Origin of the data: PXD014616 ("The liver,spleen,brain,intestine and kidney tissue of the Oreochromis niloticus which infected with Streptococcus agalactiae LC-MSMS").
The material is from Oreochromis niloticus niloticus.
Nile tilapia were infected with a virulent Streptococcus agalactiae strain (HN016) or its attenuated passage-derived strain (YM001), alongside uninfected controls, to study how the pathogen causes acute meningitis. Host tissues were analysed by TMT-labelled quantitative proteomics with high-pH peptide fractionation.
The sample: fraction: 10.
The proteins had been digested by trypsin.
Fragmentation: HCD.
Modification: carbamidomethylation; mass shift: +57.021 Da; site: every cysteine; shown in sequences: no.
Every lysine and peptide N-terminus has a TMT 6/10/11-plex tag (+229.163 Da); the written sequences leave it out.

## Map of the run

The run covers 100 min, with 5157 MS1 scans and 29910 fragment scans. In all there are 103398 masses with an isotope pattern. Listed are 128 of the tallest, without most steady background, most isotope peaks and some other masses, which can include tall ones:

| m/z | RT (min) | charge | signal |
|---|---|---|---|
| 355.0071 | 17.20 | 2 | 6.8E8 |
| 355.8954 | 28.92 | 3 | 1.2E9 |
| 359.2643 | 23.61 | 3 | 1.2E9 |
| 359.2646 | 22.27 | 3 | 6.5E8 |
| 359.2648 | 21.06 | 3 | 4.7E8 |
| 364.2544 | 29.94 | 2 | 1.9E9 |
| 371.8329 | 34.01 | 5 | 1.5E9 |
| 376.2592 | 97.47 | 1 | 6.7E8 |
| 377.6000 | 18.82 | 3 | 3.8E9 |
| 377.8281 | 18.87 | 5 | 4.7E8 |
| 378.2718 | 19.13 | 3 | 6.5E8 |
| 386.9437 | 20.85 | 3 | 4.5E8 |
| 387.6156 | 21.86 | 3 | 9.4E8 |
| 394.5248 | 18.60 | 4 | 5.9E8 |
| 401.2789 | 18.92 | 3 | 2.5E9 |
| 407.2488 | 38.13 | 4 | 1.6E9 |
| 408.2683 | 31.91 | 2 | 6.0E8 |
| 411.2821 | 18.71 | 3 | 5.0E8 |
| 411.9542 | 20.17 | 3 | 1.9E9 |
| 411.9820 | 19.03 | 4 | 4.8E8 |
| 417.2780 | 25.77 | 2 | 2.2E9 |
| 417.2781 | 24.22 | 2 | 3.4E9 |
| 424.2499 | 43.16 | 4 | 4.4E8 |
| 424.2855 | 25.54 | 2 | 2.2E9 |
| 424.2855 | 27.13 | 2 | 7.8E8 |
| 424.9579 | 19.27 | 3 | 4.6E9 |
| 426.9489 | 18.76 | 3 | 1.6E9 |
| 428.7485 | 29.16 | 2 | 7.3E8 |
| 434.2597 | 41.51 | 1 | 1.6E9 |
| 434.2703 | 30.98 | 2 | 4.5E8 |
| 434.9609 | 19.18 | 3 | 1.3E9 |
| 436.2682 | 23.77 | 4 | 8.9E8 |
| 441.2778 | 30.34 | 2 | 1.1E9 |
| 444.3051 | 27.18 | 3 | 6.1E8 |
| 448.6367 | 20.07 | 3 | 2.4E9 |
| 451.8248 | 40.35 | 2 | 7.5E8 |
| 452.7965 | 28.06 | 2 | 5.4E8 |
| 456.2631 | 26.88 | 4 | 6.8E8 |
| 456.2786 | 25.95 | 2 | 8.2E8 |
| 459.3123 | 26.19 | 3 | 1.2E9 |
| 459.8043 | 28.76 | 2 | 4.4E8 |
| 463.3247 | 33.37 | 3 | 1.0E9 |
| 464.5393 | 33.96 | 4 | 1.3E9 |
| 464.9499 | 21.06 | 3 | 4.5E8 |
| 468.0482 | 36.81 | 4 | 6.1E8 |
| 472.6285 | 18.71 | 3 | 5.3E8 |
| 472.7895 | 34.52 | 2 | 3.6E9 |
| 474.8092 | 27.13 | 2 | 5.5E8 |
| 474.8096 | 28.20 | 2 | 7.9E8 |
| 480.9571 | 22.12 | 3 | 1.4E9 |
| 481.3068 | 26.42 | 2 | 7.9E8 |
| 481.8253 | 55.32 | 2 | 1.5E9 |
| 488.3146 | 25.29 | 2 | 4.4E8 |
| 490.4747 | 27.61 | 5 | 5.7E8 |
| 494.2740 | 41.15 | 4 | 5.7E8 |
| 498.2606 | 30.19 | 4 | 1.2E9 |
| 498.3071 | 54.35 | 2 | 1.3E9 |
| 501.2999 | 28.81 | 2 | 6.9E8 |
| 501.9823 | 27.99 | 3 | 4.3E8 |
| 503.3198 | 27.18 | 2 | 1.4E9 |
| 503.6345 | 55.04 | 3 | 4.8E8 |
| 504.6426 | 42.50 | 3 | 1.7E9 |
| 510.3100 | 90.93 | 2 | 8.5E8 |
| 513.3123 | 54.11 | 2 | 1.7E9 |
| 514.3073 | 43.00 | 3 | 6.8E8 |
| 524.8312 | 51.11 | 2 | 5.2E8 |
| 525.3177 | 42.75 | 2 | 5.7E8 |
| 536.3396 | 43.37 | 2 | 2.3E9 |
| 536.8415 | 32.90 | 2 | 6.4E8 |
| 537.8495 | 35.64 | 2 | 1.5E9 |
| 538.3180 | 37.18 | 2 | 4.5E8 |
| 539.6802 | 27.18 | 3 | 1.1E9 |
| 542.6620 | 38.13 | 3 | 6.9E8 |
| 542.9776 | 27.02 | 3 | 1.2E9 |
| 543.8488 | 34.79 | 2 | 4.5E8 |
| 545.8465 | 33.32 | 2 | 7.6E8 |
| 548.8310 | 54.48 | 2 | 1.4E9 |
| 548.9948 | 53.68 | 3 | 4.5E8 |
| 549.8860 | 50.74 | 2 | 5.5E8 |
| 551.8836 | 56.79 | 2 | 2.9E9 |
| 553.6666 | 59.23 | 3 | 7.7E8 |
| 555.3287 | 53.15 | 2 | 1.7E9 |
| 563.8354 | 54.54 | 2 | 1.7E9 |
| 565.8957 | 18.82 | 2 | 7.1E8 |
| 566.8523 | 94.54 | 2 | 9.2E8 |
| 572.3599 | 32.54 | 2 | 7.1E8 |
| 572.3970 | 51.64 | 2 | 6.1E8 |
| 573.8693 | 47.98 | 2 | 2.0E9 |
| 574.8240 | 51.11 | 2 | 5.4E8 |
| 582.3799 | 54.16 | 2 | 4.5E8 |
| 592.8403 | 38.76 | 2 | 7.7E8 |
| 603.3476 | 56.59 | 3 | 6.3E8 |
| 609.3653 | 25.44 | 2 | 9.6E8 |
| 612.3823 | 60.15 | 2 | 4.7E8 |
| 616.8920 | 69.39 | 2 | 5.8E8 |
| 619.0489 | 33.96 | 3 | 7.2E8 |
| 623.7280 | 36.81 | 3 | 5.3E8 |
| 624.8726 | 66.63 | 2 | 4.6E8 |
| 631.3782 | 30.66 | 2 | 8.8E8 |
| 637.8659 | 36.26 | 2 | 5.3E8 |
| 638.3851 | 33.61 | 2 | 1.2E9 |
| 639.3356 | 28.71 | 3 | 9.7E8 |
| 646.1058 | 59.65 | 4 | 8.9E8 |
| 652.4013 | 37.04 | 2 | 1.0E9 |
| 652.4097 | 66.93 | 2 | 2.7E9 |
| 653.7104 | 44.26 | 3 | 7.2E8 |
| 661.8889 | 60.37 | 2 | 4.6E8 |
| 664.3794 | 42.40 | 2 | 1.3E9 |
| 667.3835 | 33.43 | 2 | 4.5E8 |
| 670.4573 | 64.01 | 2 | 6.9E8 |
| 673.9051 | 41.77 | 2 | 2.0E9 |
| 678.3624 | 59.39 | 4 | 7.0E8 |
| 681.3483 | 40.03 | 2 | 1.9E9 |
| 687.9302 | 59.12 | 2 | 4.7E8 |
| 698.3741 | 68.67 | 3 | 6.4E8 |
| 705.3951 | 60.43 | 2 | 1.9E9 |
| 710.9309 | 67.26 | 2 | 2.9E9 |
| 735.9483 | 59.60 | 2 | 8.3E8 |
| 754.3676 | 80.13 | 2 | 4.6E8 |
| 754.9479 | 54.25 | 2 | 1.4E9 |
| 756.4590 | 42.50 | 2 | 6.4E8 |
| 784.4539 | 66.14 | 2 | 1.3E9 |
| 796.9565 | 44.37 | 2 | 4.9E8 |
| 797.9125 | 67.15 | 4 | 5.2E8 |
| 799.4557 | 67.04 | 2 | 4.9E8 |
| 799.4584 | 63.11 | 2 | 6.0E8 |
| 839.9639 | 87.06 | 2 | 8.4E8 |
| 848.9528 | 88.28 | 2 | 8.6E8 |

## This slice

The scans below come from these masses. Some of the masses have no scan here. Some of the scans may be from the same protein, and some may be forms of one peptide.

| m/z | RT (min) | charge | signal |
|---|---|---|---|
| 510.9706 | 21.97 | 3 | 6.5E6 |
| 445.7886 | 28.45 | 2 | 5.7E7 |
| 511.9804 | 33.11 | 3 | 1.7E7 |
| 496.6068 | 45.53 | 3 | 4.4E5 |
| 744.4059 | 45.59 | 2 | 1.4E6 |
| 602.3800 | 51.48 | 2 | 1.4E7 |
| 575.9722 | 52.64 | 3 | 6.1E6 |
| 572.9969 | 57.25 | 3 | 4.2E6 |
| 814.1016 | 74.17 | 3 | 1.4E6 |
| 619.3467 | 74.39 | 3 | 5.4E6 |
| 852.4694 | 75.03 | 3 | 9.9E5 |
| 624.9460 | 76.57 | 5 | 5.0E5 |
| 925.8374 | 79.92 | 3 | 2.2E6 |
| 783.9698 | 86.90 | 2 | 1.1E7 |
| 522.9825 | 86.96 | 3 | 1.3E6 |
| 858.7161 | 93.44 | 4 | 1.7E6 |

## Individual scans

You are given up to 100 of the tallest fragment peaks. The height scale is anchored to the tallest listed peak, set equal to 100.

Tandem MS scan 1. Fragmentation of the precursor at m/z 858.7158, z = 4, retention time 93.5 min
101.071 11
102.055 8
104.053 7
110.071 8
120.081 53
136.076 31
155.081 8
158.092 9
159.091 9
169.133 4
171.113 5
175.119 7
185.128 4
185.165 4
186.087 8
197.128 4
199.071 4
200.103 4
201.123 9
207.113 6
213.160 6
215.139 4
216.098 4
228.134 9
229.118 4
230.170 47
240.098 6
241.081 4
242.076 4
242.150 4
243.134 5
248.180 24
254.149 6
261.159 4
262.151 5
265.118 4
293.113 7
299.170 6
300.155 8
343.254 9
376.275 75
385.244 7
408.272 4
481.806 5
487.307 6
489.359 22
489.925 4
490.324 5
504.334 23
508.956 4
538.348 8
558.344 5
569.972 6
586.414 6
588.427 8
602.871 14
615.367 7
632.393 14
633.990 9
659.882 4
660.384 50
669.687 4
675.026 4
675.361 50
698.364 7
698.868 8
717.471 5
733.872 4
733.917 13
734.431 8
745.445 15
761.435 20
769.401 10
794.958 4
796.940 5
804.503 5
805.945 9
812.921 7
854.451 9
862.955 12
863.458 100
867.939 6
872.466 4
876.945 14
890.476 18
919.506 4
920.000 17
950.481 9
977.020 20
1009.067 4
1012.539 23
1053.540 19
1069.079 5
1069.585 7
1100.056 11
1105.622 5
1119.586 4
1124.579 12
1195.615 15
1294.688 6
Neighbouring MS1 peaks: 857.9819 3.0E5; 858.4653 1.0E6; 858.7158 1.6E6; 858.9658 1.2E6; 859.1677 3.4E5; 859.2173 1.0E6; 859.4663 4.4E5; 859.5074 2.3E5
Peak assignments:
863.458 b11^2+
376.275 y1
120.081 Imm-F
660.384 b7^2+
230.170 cleaved tag
136.076 Imm-Y
1012.539 b14^2+
504.334 y2
761.435 y4
977.020 b13^2+
1053.540 y6
890.476 y5
920.000 b12^2+
1195.615 y8
632.393 y3
602.871 b6^2+
733.917 b8^2+
1124.579 y7
101.071 Imm-Q
805.945 b10^2+
201.123 internal-VE-CO
854.451 b11-H2O^2+
228.134 internal-IN
158.092 internal-NA-CO
102.055 Imm-E
186.087 internal-NA
538.348 b5^2+
1069.585 b15^2+ isotope
615.367 y3-NH3
293.113 internal-YE
299.170 internal-INA
487.307 y2-NH3
213.160 internal-LV
1294.688 y9
481.806 b4^2+
1069.079 b15^2+
171.113 internal-VA
243.134 internal-LE
265.118 internal-YE-CO
185.165 internal-LV-CO
408.272 b3^2+
185.128 internal-AL
229.118 internal-VE
215.139 internal-LE-CO
872.466 y5-H2O
261.159 internal-FL
242.150 internal-VAA
Candidates, best first: {"KVEFLEDFGSDINALVAAYEEQQK as its M+1 isotope": "almost certain"}

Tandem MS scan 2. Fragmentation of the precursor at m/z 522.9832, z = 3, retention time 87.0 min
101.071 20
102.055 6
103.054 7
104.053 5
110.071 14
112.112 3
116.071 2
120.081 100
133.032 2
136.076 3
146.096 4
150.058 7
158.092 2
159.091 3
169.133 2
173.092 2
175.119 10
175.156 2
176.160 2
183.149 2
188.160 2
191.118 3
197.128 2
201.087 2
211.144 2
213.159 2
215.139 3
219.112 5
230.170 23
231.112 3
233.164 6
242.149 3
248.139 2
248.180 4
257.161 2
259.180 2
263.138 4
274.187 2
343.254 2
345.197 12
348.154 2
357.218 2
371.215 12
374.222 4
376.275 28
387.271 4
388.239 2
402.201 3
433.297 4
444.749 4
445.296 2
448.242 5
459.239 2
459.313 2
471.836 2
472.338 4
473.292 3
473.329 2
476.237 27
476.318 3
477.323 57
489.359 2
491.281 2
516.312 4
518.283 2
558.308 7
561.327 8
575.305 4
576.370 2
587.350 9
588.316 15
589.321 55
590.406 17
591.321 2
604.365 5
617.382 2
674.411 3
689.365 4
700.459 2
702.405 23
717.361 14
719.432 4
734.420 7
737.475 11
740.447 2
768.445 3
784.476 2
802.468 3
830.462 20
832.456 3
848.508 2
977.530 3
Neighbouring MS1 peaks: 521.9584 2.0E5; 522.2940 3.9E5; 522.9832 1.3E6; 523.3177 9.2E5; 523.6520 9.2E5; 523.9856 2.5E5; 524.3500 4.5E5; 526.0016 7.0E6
Peak assignments:
120.081 Imm-F
477.323 y2
589.321 b3
376.275 y1
476.237 b2
230.170 cleaved tag
702.405 b4
830.462 b5
101.071 Imm-Q
590.406 y3
345.197 b1
737.475 y4
561.327 a3
448.242 a2
104.053 Imm-M
215.139 internal-IT
802.468 a5
977.530 b6
674.411 a4
242.149 internal-LQ
848.508 y5-NH3
459.313 y2-H2O
197.128 internal-IT-H2O
Candidates, best first: {"DMLLQFITK": "almost certain"}

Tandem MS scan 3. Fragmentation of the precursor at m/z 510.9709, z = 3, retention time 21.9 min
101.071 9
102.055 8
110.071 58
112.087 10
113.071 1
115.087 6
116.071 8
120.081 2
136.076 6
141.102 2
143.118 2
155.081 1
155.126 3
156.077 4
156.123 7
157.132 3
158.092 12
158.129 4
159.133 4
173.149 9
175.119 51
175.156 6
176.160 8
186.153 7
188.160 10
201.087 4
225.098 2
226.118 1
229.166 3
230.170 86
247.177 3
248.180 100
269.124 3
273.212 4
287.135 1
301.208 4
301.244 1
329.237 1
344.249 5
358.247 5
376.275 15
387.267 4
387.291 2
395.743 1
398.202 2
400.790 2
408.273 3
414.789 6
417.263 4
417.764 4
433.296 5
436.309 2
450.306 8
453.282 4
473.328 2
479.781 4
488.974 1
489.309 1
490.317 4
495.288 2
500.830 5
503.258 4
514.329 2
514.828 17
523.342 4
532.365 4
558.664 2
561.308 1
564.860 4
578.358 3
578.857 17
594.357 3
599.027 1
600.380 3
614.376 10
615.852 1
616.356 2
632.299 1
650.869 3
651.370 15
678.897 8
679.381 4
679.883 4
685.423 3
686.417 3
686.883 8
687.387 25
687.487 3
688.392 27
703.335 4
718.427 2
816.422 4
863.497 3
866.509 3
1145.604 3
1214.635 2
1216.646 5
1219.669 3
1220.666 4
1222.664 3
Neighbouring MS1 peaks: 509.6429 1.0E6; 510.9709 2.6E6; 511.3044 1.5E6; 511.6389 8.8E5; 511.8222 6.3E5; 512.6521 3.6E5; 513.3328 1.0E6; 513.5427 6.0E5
Peak assignments: -
Candidates, best first: unassigned

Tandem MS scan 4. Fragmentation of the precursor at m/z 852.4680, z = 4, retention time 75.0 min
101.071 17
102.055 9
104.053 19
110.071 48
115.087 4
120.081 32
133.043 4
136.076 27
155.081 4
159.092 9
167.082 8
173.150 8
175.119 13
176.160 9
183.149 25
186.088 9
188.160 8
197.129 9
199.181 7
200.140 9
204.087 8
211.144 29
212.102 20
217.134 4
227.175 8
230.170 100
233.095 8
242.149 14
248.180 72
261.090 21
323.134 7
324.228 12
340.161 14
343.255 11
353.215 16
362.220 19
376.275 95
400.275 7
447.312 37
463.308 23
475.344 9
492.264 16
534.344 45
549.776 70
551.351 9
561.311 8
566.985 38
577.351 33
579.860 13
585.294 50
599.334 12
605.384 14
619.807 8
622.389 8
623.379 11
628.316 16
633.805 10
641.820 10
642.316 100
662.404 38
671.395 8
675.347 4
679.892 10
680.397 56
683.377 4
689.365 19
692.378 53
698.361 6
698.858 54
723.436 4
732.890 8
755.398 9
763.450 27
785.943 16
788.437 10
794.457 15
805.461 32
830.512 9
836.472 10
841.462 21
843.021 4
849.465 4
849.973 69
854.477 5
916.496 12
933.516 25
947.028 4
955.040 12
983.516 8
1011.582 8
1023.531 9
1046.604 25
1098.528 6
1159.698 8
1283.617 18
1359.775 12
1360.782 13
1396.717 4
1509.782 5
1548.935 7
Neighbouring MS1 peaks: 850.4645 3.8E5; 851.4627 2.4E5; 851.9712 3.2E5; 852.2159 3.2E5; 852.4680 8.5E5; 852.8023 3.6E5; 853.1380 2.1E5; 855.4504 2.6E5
Peak assignments:
642.316 y10^2+
230.170 cleaved tag
376.275 y1
849.973 b11^2+
680.397 b8^2+
534.344 y3
662.404 y5
447.312 y2
763.450 y6
841.462 b11-NH3^2+
104.053 Imm-M
1283.617 y10
101.071 Imm-Q
785.943 b10^2+
605.384 y4
340.161 internal-PNQ
1360.782 b8 isotope
579.860 b6^2+
1359.775 b8
324.228 internal-PLL
955.040 b13^2+
623.379 b7^2+
633.805 y10-NH3^2+
1023.531 y8
102.055 Imm-E
1011.582 b14^2+
671.395 b8-H2O^2+
683.377 internal-PLLVME
Candidates, best first: {"TKEVIESNPNQPLLVMEMETGASAK as its M+3 isotope": "almost certain"}

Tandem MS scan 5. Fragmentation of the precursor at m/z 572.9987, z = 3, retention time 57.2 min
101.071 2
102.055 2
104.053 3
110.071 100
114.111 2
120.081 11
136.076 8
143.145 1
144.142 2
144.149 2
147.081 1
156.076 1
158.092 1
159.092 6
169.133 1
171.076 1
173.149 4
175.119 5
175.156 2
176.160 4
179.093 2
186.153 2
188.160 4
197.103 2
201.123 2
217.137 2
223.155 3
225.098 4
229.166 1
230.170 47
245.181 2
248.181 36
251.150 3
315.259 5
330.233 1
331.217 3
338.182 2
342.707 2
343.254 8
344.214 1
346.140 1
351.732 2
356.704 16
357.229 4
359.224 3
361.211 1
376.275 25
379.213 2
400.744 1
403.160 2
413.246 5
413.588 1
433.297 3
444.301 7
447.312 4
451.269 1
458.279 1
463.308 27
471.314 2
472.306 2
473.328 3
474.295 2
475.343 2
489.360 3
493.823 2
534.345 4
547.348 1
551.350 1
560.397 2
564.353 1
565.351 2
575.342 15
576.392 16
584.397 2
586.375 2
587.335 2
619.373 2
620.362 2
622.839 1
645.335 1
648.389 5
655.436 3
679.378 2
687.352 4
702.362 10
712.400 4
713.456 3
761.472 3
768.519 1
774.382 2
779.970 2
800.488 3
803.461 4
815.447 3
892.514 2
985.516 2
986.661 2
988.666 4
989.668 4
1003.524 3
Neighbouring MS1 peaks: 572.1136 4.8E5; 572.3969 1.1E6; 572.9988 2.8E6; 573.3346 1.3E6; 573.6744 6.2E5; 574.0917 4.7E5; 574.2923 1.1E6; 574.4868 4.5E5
Peak assignments:
110.071 Imm-H
230.170 cleaved tag
376.275 y1
356.704 b4^2+
575.342 b3
444.301 b2
648.389 y4
413.246 b5^2+
712.400 b4
447.312 y2
534.345 y3
761.472 y5
104.053 Imm-M
331.217 b1
892.514 y6
547.348 a3
Candidates, best first: {"TIMHLMINSAK": "almost certain"}

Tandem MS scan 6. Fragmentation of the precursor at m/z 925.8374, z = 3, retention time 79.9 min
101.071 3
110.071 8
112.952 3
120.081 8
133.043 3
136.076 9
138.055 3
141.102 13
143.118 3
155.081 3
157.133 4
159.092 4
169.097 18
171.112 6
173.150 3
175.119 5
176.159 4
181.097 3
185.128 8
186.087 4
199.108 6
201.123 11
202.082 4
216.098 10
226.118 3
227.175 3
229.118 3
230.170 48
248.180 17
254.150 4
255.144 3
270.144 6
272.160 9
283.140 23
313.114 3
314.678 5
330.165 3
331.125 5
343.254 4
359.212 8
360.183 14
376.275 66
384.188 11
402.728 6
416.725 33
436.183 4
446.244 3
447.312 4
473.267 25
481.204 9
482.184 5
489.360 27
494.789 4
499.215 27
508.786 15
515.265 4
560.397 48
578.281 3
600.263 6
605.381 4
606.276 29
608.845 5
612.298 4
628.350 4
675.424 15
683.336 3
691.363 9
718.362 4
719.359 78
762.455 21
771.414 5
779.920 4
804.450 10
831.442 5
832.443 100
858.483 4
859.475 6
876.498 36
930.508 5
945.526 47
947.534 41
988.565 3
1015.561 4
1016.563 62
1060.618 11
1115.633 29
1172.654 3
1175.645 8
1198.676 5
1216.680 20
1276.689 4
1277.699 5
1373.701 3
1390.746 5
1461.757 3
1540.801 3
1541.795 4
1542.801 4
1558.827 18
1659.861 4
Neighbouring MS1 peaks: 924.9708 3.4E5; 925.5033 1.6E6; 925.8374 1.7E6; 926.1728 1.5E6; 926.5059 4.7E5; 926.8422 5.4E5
Peak assignments:
832.443 b5
719.359 b4
376.275 y1
1016.563 b7
560.397 y3
230.170 cleaved tag
945.526 b6
947.534 y7
876.498 y6
606.276 b3
1115.633 b8
489.360 y2
499.215 internal-PANTD
283.140 internal-PAN
762.455 y5
1216.680 b9
1558.827 y13
169.097 internal-PA
675.424 y4
141.102 internal-PA-CO
1060.618 y8
384.188 internal-TPAN
201.123 internal-VT
216.098 internal-NT
804.450 a5
691.363 a4
272.160 internal-AVT
1175.645 y9
185.128 internal-LA
359.212 b1
859.475 y6-NH3
270.144 internal-TPA
199.108 internal-TP
171.112 internal-AV
331.125 internal-NTD
1198.676 b9-H2O
1390.746 y11
930.508 y7-NH3
1277.699 y10 isotope
779.920 y13^2+
1276.689 y10
1542.801 y13-NH3 isotope
612.298 internal-PANTDL
1541.795 y13-NH3
858.483 y6-H2O
254.150 internal-AVT-H2O
1659.861 y14
202.082 internal-NS
186.087 internal-AN
157.133 internal-LA-CO
446.244 b2
143.118 internal-AV-CO
227.175 internal-LI
133.043 Imm-C(cam)
330.165 internal-TDL
988.565 a7
181.097 internal-TP-H2O
1373.701 y11-NH3
578.281 a3
229.118 internal-DL
313.114 internal-NTD-H2O
Candidates, best first: {"ESCLILAVTPANTDLANSDALK as its M+1 isotope": "almost certain"}

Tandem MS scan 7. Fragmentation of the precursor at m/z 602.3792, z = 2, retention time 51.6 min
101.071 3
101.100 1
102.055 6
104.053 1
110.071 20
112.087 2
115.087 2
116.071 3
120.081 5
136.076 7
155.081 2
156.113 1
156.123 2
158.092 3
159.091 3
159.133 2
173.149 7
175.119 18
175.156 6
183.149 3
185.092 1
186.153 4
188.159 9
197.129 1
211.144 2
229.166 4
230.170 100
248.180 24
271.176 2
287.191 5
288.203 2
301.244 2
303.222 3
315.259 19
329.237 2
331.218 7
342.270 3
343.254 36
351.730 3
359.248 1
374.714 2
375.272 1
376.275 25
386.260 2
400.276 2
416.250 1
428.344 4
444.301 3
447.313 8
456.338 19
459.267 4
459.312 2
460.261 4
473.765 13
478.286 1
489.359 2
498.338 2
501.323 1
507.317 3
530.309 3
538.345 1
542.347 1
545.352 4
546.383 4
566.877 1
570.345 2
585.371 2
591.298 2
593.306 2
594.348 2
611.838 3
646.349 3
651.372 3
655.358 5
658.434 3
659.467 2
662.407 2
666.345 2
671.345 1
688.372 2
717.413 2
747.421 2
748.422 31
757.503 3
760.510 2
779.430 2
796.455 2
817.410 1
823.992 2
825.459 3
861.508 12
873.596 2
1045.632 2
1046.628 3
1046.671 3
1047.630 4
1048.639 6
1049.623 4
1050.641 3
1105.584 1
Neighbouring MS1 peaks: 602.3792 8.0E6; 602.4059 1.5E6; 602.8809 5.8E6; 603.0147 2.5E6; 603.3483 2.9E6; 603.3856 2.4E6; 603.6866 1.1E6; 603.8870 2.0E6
Peak assignments:
230.170 cleaved tag
343.254 b1
748.422 y5
376.275 y1
315.259 a1
456.338 b2
861.508 y6
428.344 a2
651.372 y4
507.317 y2
594.348 y3
374.714 y5^2+
359.248 y1-NH3
104.053 Imm-M
Candidates, best first: {"ILPGSMK": "almost certain"}

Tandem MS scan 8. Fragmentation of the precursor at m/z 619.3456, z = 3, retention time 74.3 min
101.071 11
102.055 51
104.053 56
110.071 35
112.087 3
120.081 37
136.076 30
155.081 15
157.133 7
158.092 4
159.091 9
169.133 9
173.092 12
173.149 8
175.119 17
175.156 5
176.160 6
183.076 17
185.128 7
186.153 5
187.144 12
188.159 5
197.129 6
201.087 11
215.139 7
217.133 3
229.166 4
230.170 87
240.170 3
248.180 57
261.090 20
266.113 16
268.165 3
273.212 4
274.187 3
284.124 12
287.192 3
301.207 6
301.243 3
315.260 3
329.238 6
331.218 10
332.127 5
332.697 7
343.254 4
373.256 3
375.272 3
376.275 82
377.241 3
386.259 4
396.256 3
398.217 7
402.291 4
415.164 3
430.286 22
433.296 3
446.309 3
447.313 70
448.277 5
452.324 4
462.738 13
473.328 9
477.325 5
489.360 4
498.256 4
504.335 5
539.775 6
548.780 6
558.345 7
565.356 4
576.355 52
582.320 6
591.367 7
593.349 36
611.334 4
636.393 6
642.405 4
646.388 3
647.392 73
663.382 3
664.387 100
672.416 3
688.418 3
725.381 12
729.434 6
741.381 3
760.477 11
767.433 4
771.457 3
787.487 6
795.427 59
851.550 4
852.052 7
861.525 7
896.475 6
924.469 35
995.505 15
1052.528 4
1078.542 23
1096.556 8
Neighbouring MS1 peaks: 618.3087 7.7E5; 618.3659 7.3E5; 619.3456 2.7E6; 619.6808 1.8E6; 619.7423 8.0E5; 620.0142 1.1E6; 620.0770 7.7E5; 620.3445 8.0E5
Peak assignments:
664.387 b4
230.170 cleaved tag
376.275 y1
647.392 y4
447.313 y2
795.427 b5
104.053 Imm-M
576.355 y3
102.055 Imm-E
593.349 b3
924.469 b6
136.076 Imm-Y
1078.542 b8-H2O
430.286 b2
261.090 internal-ME
183.076 internal-EA-H2O
155.081 internal-AT-H2O
995.505 b7
187.144 internal-TL-CO
173.092 internal-AT
201.087 internal-EA
760.477 y5
331.218 b1
1096.556 b8
558.345 y3-H2O
215.139 internal-TL
861.525 y6
157.133 internal-LA-CO
185.128 internal-LA
636.393 a4
197.129 internal-TL-H2O
896.475 a6
332.127 internal-AME
767.433 a5
402.291 a2
565.356 a3
Candidates, best first: {"TVYAMEATLAEAK": "almost certain"}

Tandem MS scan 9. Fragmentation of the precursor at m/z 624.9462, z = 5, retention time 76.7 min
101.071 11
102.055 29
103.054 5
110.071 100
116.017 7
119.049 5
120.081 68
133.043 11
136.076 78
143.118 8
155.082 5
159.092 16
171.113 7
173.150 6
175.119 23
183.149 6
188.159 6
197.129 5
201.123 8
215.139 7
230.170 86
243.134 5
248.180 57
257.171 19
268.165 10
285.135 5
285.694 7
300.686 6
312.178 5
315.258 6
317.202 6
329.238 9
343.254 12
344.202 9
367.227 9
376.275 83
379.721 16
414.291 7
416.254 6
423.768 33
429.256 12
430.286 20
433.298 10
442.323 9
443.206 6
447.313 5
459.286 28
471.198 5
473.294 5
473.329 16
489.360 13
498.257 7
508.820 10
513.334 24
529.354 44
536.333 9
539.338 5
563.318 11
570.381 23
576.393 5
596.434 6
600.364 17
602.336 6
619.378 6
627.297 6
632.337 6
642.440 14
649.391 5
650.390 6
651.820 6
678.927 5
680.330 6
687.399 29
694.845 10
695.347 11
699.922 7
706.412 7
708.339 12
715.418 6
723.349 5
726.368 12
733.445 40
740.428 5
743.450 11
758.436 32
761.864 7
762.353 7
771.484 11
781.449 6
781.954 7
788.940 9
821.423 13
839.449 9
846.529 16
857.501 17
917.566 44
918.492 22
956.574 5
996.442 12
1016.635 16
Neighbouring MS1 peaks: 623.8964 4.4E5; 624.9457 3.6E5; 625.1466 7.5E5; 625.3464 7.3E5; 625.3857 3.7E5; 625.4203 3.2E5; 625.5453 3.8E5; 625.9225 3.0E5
Peak assignments:
110.071 Imm-H
230.170 cleaved tag
136.076 Imm-Y
529.354 b3
102.055 Imm-E
175.119 y1
430.286 b2
159.092 Imm-W
642.440 b4
726.368 y5
743.450 b9^2+
771.484 b5
839.449 y6
761.864 y12^2+
498.257 y3
317.202 b1
715.418 internal-ELDK
680.330 y11^2+
602.336 internal-DKE
627.297 y4
651.820 y10^2+
678.927 b8^2+
312.178 y2
Candidates, best first: {"SLVIELDKELYGPDNHLVEWHR": "almost certain"}
Probably mixed in: VIQYLAVVASSHK/3 at m/z 625.05, with y1 376.275, b2 442.323, y2 513.334, b3 570.381, y3 600.364, y4 687.399, b4 733.445, y5 758.436, b5 846.529, y6 857.501, b6 917.566, y7 956.574, b7 1016.635

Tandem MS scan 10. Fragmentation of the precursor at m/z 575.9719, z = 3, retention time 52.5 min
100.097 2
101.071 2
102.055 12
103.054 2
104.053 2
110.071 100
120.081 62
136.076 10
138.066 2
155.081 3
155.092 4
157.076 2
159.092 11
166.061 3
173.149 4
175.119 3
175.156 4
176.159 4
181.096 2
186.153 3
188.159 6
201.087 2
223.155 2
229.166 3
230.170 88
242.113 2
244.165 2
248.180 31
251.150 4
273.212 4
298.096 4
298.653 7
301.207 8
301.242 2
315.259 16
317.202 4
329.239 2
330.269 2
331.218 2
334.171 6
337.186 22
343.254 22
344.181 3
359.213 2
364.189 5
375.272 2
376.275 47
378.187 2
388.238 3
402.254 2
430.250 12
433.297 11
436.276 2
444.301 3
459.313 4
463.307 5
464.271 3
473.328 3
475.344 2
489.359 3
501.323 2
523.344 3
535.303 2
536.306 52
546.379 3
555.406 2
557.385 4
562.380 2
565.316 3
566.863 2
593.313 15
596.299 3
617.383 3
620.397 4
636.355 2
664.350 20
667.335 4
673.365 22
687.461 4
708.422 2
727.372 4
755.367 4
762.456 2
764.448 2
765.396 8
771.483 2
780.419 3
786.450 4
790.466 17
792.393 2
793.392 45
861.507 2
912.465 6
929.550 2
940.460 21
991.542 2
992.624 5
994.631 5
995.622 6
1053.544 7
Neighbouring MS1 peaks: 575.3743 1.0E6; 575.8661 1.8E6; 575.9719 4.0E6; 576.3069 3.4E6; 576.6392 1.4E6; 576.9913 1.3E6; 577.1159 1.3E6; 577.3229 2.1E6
Peak assignments:
110.071 Imm-H
230.170 cleaved tag
120.081 Imm-F
536.306 y2
376.275 y1
793.392 b5
673.365 y3
337.186 y3^2+
940.460 b6
664.350 b4
593.313 b3
102.055 Imm-E
430.250 b2
136.076 Imm-Y
301.207 b1
765.396 a5
1053.544 b7
912.465 a6
273.212 a1
298.096 internal-HC
251.150 internal-LH
786.450 y4
565.316 a3
402.254 a2
201.087 internal-AE
223.155 internal-LH-CO
636.355 a4
Candidates, best first: {"AEYAEFLHCK": "almost certain"}

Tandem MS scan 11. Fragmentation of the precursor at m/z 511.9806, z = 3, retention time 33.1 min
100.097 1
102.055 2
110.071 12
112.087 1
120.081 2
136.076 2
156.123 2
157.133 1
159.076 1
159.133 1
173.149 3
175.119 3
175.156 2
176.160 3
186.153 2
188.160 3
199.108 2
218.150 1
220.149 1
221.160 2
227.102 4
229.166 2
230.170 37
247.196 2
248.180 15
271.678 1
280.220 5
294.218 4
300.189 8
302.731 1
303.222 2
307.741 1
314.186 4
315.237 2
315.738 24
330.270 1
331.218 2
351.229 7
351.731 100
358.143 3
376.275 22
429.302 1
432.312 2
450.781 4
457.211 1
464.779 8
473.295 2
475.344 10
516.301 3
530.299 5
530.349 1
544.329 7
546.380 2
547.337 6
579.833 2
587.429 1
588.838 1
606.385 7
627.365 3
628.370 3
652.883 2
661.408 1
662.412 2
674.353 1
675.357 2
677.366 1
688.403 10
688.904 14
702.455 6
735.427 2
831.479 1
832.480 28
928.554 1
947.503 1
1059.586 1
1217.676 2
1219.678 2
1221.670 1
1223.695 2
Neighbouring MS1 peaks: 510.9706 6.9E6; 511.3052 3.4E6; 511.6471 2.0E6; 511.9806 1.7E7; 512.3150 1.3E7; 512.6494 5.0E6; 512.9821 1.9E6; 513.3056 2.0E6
Peak assignments:
351.731 b2^2+
230.170 cleaved tag
832.480 y5
376.275 y1
475.344 y2
464.779 b4^2+
606.385 y3
702.455 b2
530.299 b5^2+
227.102 internal-PE
294.218 b1^2+
358.143 internal-PEM
102.055 Imm-E
579.833 b6^2+
735.427 y4
199.108 internal-PE-CO
928.554 b4
947.503 y6
587.429 b1
457.211 internal-PEMV
1059.586 b5
Candidates, best first: {"KDPEMVK": "almost certain"}

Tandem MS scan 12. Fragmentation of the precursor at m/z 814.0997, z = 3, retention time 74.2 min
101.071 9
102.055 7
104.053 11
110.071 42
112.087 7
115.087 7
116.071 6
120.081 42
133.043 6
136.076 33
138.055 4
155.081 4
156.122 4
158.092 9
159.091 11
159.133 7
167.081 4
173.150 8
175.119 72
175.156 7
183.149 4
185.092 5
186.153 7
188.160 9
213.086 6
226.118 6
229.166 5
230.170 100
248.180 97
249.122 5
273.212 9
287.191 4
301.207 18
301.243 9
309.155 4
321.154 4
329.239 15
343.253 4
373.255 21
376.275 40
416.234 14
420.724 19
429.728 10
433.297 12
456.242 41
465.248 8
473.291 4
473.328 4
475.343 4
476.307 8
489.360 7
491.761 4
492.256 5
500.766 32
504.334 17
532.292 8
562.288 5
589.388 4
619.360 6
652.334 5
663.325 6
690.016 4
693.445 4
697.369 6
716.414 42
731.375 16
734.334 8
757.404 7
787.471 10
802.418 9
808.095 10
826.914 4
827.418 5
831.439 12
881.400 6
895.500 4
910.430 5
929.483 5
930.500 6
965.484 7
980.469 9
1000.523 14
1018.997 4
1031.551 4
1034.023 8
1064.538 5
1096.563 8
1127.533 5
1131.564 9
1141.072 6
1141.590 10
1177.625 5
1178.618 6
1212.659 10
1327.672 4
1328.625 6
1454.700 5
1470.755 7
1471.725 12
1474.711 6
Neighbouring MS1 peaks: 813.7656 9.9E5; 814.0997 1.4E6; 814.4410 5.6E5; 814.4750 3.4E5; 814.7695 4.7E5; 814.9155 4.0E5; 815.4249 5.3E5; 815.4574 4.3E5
Peak assignments:
230.170 cleaved tag
716.414 y5
120.081 Imm-F
376.275 y1
504.334 y3
1000.523 b8
433.297 y2
831.439 y6
104.053 Imm-M
101.071 Imm-Q
532.292 b3
757.404 b5
1178.618 y9
619.360 y4
930.500 y7
929.483 b7
1031.551 y8
Candidates, best first: {"SQSPQTAAM(ox)LFTVDPDAGK as its M+2 isotope": "almost certain"}

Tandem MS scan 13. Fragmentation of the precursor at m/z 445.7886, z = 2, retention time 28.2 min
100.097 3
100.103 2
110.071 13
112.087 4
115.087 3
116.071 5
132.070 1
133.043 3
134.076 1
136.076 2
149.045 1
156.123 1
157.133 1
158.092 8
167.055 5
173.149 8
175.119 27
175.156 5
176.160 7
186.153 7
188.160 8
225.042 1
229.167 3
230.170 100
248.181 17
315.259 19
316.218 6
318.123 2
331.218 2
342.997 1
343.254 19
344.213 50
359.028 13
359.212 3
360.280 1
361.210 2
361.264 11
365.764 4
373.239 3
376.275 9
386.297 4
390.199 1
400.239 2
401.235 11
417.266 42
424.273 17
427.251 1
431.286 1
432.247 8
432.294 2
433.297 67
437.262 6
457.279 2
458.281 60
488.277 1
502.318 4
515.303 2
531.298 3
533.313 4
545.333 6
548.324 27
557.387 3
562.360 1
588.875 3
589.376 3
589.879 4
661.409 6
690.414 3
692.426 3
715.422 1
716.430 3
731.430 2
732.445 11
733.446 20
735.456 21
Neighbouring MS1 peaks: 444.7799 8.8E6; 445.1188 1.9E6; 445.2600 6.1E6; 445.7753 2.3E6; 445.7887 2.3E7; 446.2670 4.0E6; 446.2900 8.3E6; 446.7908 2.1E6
Peak assignments: -
Candidates, best first: no reliable match

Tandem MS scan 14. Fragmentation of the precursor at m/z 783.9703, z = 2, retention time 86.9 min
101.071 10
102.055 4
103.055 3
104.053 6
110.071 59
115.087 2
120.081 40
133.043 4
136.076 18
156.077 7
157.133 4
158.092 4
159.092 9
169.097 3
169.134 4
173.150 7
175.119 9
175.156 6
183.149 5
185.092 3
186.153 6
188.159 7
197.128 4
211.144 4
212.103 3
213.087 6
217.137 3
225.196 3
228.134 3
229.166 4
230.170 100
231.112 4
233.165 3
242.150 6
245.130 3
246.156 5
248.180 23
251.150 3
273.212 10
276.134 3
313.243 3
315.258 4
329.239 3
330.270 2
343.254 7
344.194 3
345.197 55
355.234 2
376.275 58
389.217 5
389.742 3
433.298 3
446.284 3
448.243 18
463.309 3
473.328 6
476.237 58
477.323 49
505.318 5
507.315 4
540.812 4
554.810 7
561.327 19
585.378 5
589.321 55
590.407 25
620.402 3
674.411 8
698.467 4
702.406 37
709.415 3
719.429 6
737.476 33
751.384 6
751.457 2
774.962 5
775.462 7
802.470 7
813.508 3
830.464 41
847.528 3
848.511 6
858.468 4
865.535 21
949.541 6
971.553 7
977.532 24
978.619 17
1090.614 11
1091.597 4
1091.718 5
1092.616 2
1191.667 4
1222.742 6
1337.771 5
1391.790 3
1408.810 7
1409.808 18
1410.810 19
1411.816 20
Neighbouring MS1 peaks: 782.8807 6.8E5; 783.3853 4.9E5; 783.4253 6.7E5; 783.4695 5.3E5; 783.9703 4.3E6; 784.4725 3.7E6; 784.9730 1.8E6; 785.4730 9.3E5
The same neutral mass as scan 2, in a different charge state and at about the same time. Shared peaks include that scan's b3, b4, b5, b6, y1, y2, y3 and y4.
Peak assignments:
230.170 cleaved tag
376.275 y1
476.237 b2
589.321 b3
345.197 b1
477.323 y2
830.464 b5
120.081 Imm-F
702.406 b4
737.476 y4
590.407 y3
977.532 b6
865.535 y5
561.327 a3
448.243 a2
978.619 y6
1090.614 b7
101.071 Imm-Q
674.411 a4
802.470 a5
775.462 parent-NH3^2+
242.150 internal-LQ
848.511 y5-NH3
104.053 Imm-M
949.541 a6
1222.742 y8
389.217 internal-LQF
774.962 parent-H2O^2+
1191.667 b8
847.528 y5-H2O
217.137 internal-ML-CO
245.130 internal-ML
276.134 internal-QF
355.234 internal-LLQ
Candidates, best first: {"DMLLQFITK": "almost certain"}

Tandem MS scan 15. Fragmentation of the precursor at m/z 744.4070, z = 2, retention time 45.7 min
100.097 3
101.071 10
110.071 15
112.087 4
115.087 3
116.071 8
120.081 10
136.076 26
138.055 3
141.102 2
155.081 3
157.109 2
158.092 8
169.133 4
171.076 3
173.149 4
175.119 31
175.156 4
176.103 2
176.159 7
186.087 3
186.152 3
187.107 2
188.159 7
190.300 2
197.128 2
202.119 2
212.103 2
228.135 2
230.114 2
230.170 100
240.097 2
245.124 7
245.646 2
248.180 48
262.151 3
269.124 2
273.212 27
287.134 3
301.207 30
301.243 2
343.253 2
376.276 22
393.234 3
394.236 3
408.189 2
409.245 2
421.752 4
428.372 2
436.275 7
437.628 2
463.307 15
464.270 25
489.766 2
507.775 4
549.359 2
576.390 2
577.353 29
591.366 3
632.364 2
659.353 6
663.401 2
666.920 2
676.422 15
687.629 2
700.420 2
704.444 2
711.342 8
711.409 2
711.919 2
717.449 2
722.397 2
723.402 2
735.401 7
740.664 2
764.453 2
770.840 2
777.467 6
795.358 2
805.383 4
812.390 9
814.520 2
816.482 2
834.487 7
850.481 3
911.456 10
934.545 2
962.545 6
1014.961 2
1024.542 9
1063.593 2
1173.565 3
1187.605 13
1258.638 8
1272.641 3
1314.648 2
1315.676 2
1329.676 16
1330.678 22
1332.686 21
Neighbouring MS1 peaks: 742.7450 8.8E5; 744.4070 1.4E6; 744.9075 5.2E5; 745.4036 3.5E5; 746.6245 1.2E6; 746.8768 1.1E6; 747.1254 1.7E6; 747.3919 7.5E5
Peak assignments:
230.170 cleaved tag
175.119 y1
301.207 b1
577.353 b3
273.212 a1
136.076 Imm-Y
464.270 b2
676.422 b4
1187.605 y10
101.071 Imm-Q
911.456 y8
1024.542 y9
812.390 y7
158.092 y1-NH3
711.342 y6
735.401 parent-H2O^2+
834.487 b6
436.275 a2
245.124 y2-NH3
962.545 b7
777.467 b5
112.087 Imm-R-NH3
287.134 internal-TGQ
262.151 y2
549.359 a3
795.358 y7-NH3
157.109 y1-H2O
1063.593 b8
816.482 b6-H2O
408.189 y3-NH3
269.124 internal-TGQ-H2O
Candidates, best first: {"AYLVTGQTYSR": "almost certain"}

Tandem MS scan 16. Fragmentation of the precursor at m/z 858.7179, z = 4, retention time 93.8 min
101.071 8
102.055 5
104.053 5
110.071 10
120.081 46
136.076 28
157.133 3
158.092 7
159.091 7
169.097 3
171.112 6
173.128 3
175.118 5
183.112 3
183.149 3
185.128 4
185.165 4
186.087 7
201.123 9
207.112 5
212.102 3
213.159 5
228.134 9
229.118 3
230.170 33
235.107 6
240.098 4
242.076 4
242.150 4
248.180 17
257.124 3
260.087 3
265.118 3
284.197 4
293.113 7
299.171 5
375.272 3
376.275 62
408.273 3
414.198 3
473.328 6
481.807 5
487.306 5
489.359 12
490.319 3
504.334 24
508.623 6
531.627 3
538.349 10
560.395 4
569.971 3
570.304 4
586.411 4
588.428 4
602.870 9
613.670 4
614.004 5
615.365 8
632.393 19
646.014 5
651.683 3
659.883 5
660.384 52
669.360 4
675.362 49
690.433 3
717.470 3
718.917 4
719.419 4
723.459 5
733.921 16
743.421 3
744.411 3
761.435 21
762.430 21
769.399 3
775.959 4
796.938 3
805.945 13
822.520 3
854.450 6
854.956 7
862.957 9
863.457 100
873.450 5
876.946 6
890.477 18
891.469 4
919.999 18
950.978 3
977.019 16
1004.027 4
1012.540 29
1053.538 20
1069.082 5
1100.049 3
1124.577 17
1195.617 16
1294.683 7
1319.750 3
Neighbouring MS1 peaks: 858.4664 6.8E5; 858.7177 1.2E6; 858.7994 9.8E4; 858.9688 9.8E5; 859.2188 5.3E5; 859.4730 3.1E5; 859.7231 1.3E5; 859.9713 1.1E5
Peak assignments:
863.457 b11^2+
376.275 y1
660.384 b7^2+
120.081 Imm-F
230.170 cleaved tag
1012.540 b14^2+
136.076 Imm-Y
504.334 y2
762.430 b9^2+
761.435 y4
1053.538 y6
632.393 y3
919.999 b12^2+
890.477 y5
1124.577 y7
1195.617 y8
733.921 b8^2+
977.019 b13^2+
805.945 b10^2+
538.349 b5^2+
602.870 b6^2+
201.123 internal-VE-CO
228.134 internal-IN
615.365 y3-NH3
101.071 Imm-Q
186.087 internal-NA
1294.683 y9
854.956 b11-H2O^2+ isotope
158.092 internal-NA-CO
293.113 internal-YE
235.107 internal-AY
171.112 internal-VA
854.450 b11-H2O^2+
299.171 internal-INA
487.306 y2-NH3
1069.082 b15^2+
102.055 Imm-E
207.112 internal-AY-CO
873.450 y5-NH3
481.807 b4^2+
213.159 internal-LV
242.076 internal-GSD-H2O
185.165 internal-LV-CO
185.128 internal-AL
284.197 internal-ALV
242.150 internal-VAA
1004.027 b14-NH3^2+
408.273 b3^2+
265.118 internal-YE-CO
744.411 y4-NH3
260.087 internal-GSD
1319.750 b7
743.421 y4-H2O
229.118 internal-VE
257.124 internal-QQ
414.198 internal-DINA
157.133 internal-AL-CO
Candidates, best first: {"KVEFLEDFGSDINALVAAYEEQQK as its M+1 isotope": "almost certain"}

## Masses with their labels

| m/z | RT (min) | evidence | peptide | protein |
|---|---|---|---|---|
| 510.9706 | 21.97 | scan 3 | not assigned | - |
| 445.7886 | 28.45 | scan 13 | not assigned | - |
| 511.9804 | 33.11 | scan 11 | KDPEMVK | AARS1 |
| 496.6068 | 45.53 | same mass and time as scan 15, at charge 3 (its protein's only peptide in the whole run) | AYLVTGQTYSR | ADSL (rests on one peptide) |
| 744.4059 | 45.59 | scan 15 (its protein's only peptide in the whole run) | AYLVTGQTYSR | ADSL (rests on one peptide) |
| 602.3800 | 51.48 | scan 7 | ILPGSMK | AARS1 |
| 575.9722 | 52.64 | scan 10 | AEYAEFLHCK | dnm2a |
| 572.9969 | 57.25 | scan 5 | TIMHLMINSAK | dnm2a |
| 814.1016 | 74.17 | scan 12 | SQSPQTAAM(ox)LFTVDPDAGK as its M+2 isotope | AARS1 |
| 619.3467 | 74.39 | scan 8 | TVYAMEATLAEAK | AARS1 |
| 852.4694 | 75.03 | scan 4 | TKEVIESNPNQPLLVMEMETGASAK as its M+3 isotope | AARS1 |
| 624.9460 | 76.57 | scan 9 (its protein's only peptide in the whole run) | SLVIELDKELYGPDNHLVEWHR | SMARCD2 (rests on one peptide) |
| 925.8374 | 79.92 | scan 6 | ESCLILAVTPANTDLANSDALK as its M+1 isotope | dnm2a |
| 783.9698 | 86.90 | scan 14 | DMLLQFITK | dnm2a |
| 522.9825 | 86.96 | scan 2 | DMLLQFITK | dnm2a |
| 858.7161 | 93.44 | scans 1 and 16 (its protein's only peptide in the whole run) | KVEFLEDFGSDINALVAAYEEQQK as its M+1 isotope | PRPF39 (rests on one peptide) |

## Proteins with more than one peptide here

- Scans 2, 5, 6, 10 and 14: 4 peptides of Dynamin-2 (dnm2a, A0A669CL67). These scans cover residues 78-87, 158-188 and 695-705 of its 889 residues.
- Scans 4, 7, 8, 11 and 12: 5 peptides of Alanine--tRNA ligase (AARS1, A0A669C6C7). These scans cover residues 174-180, 374-380, 673-685, 853-877 and 888-906 of its 974 residues.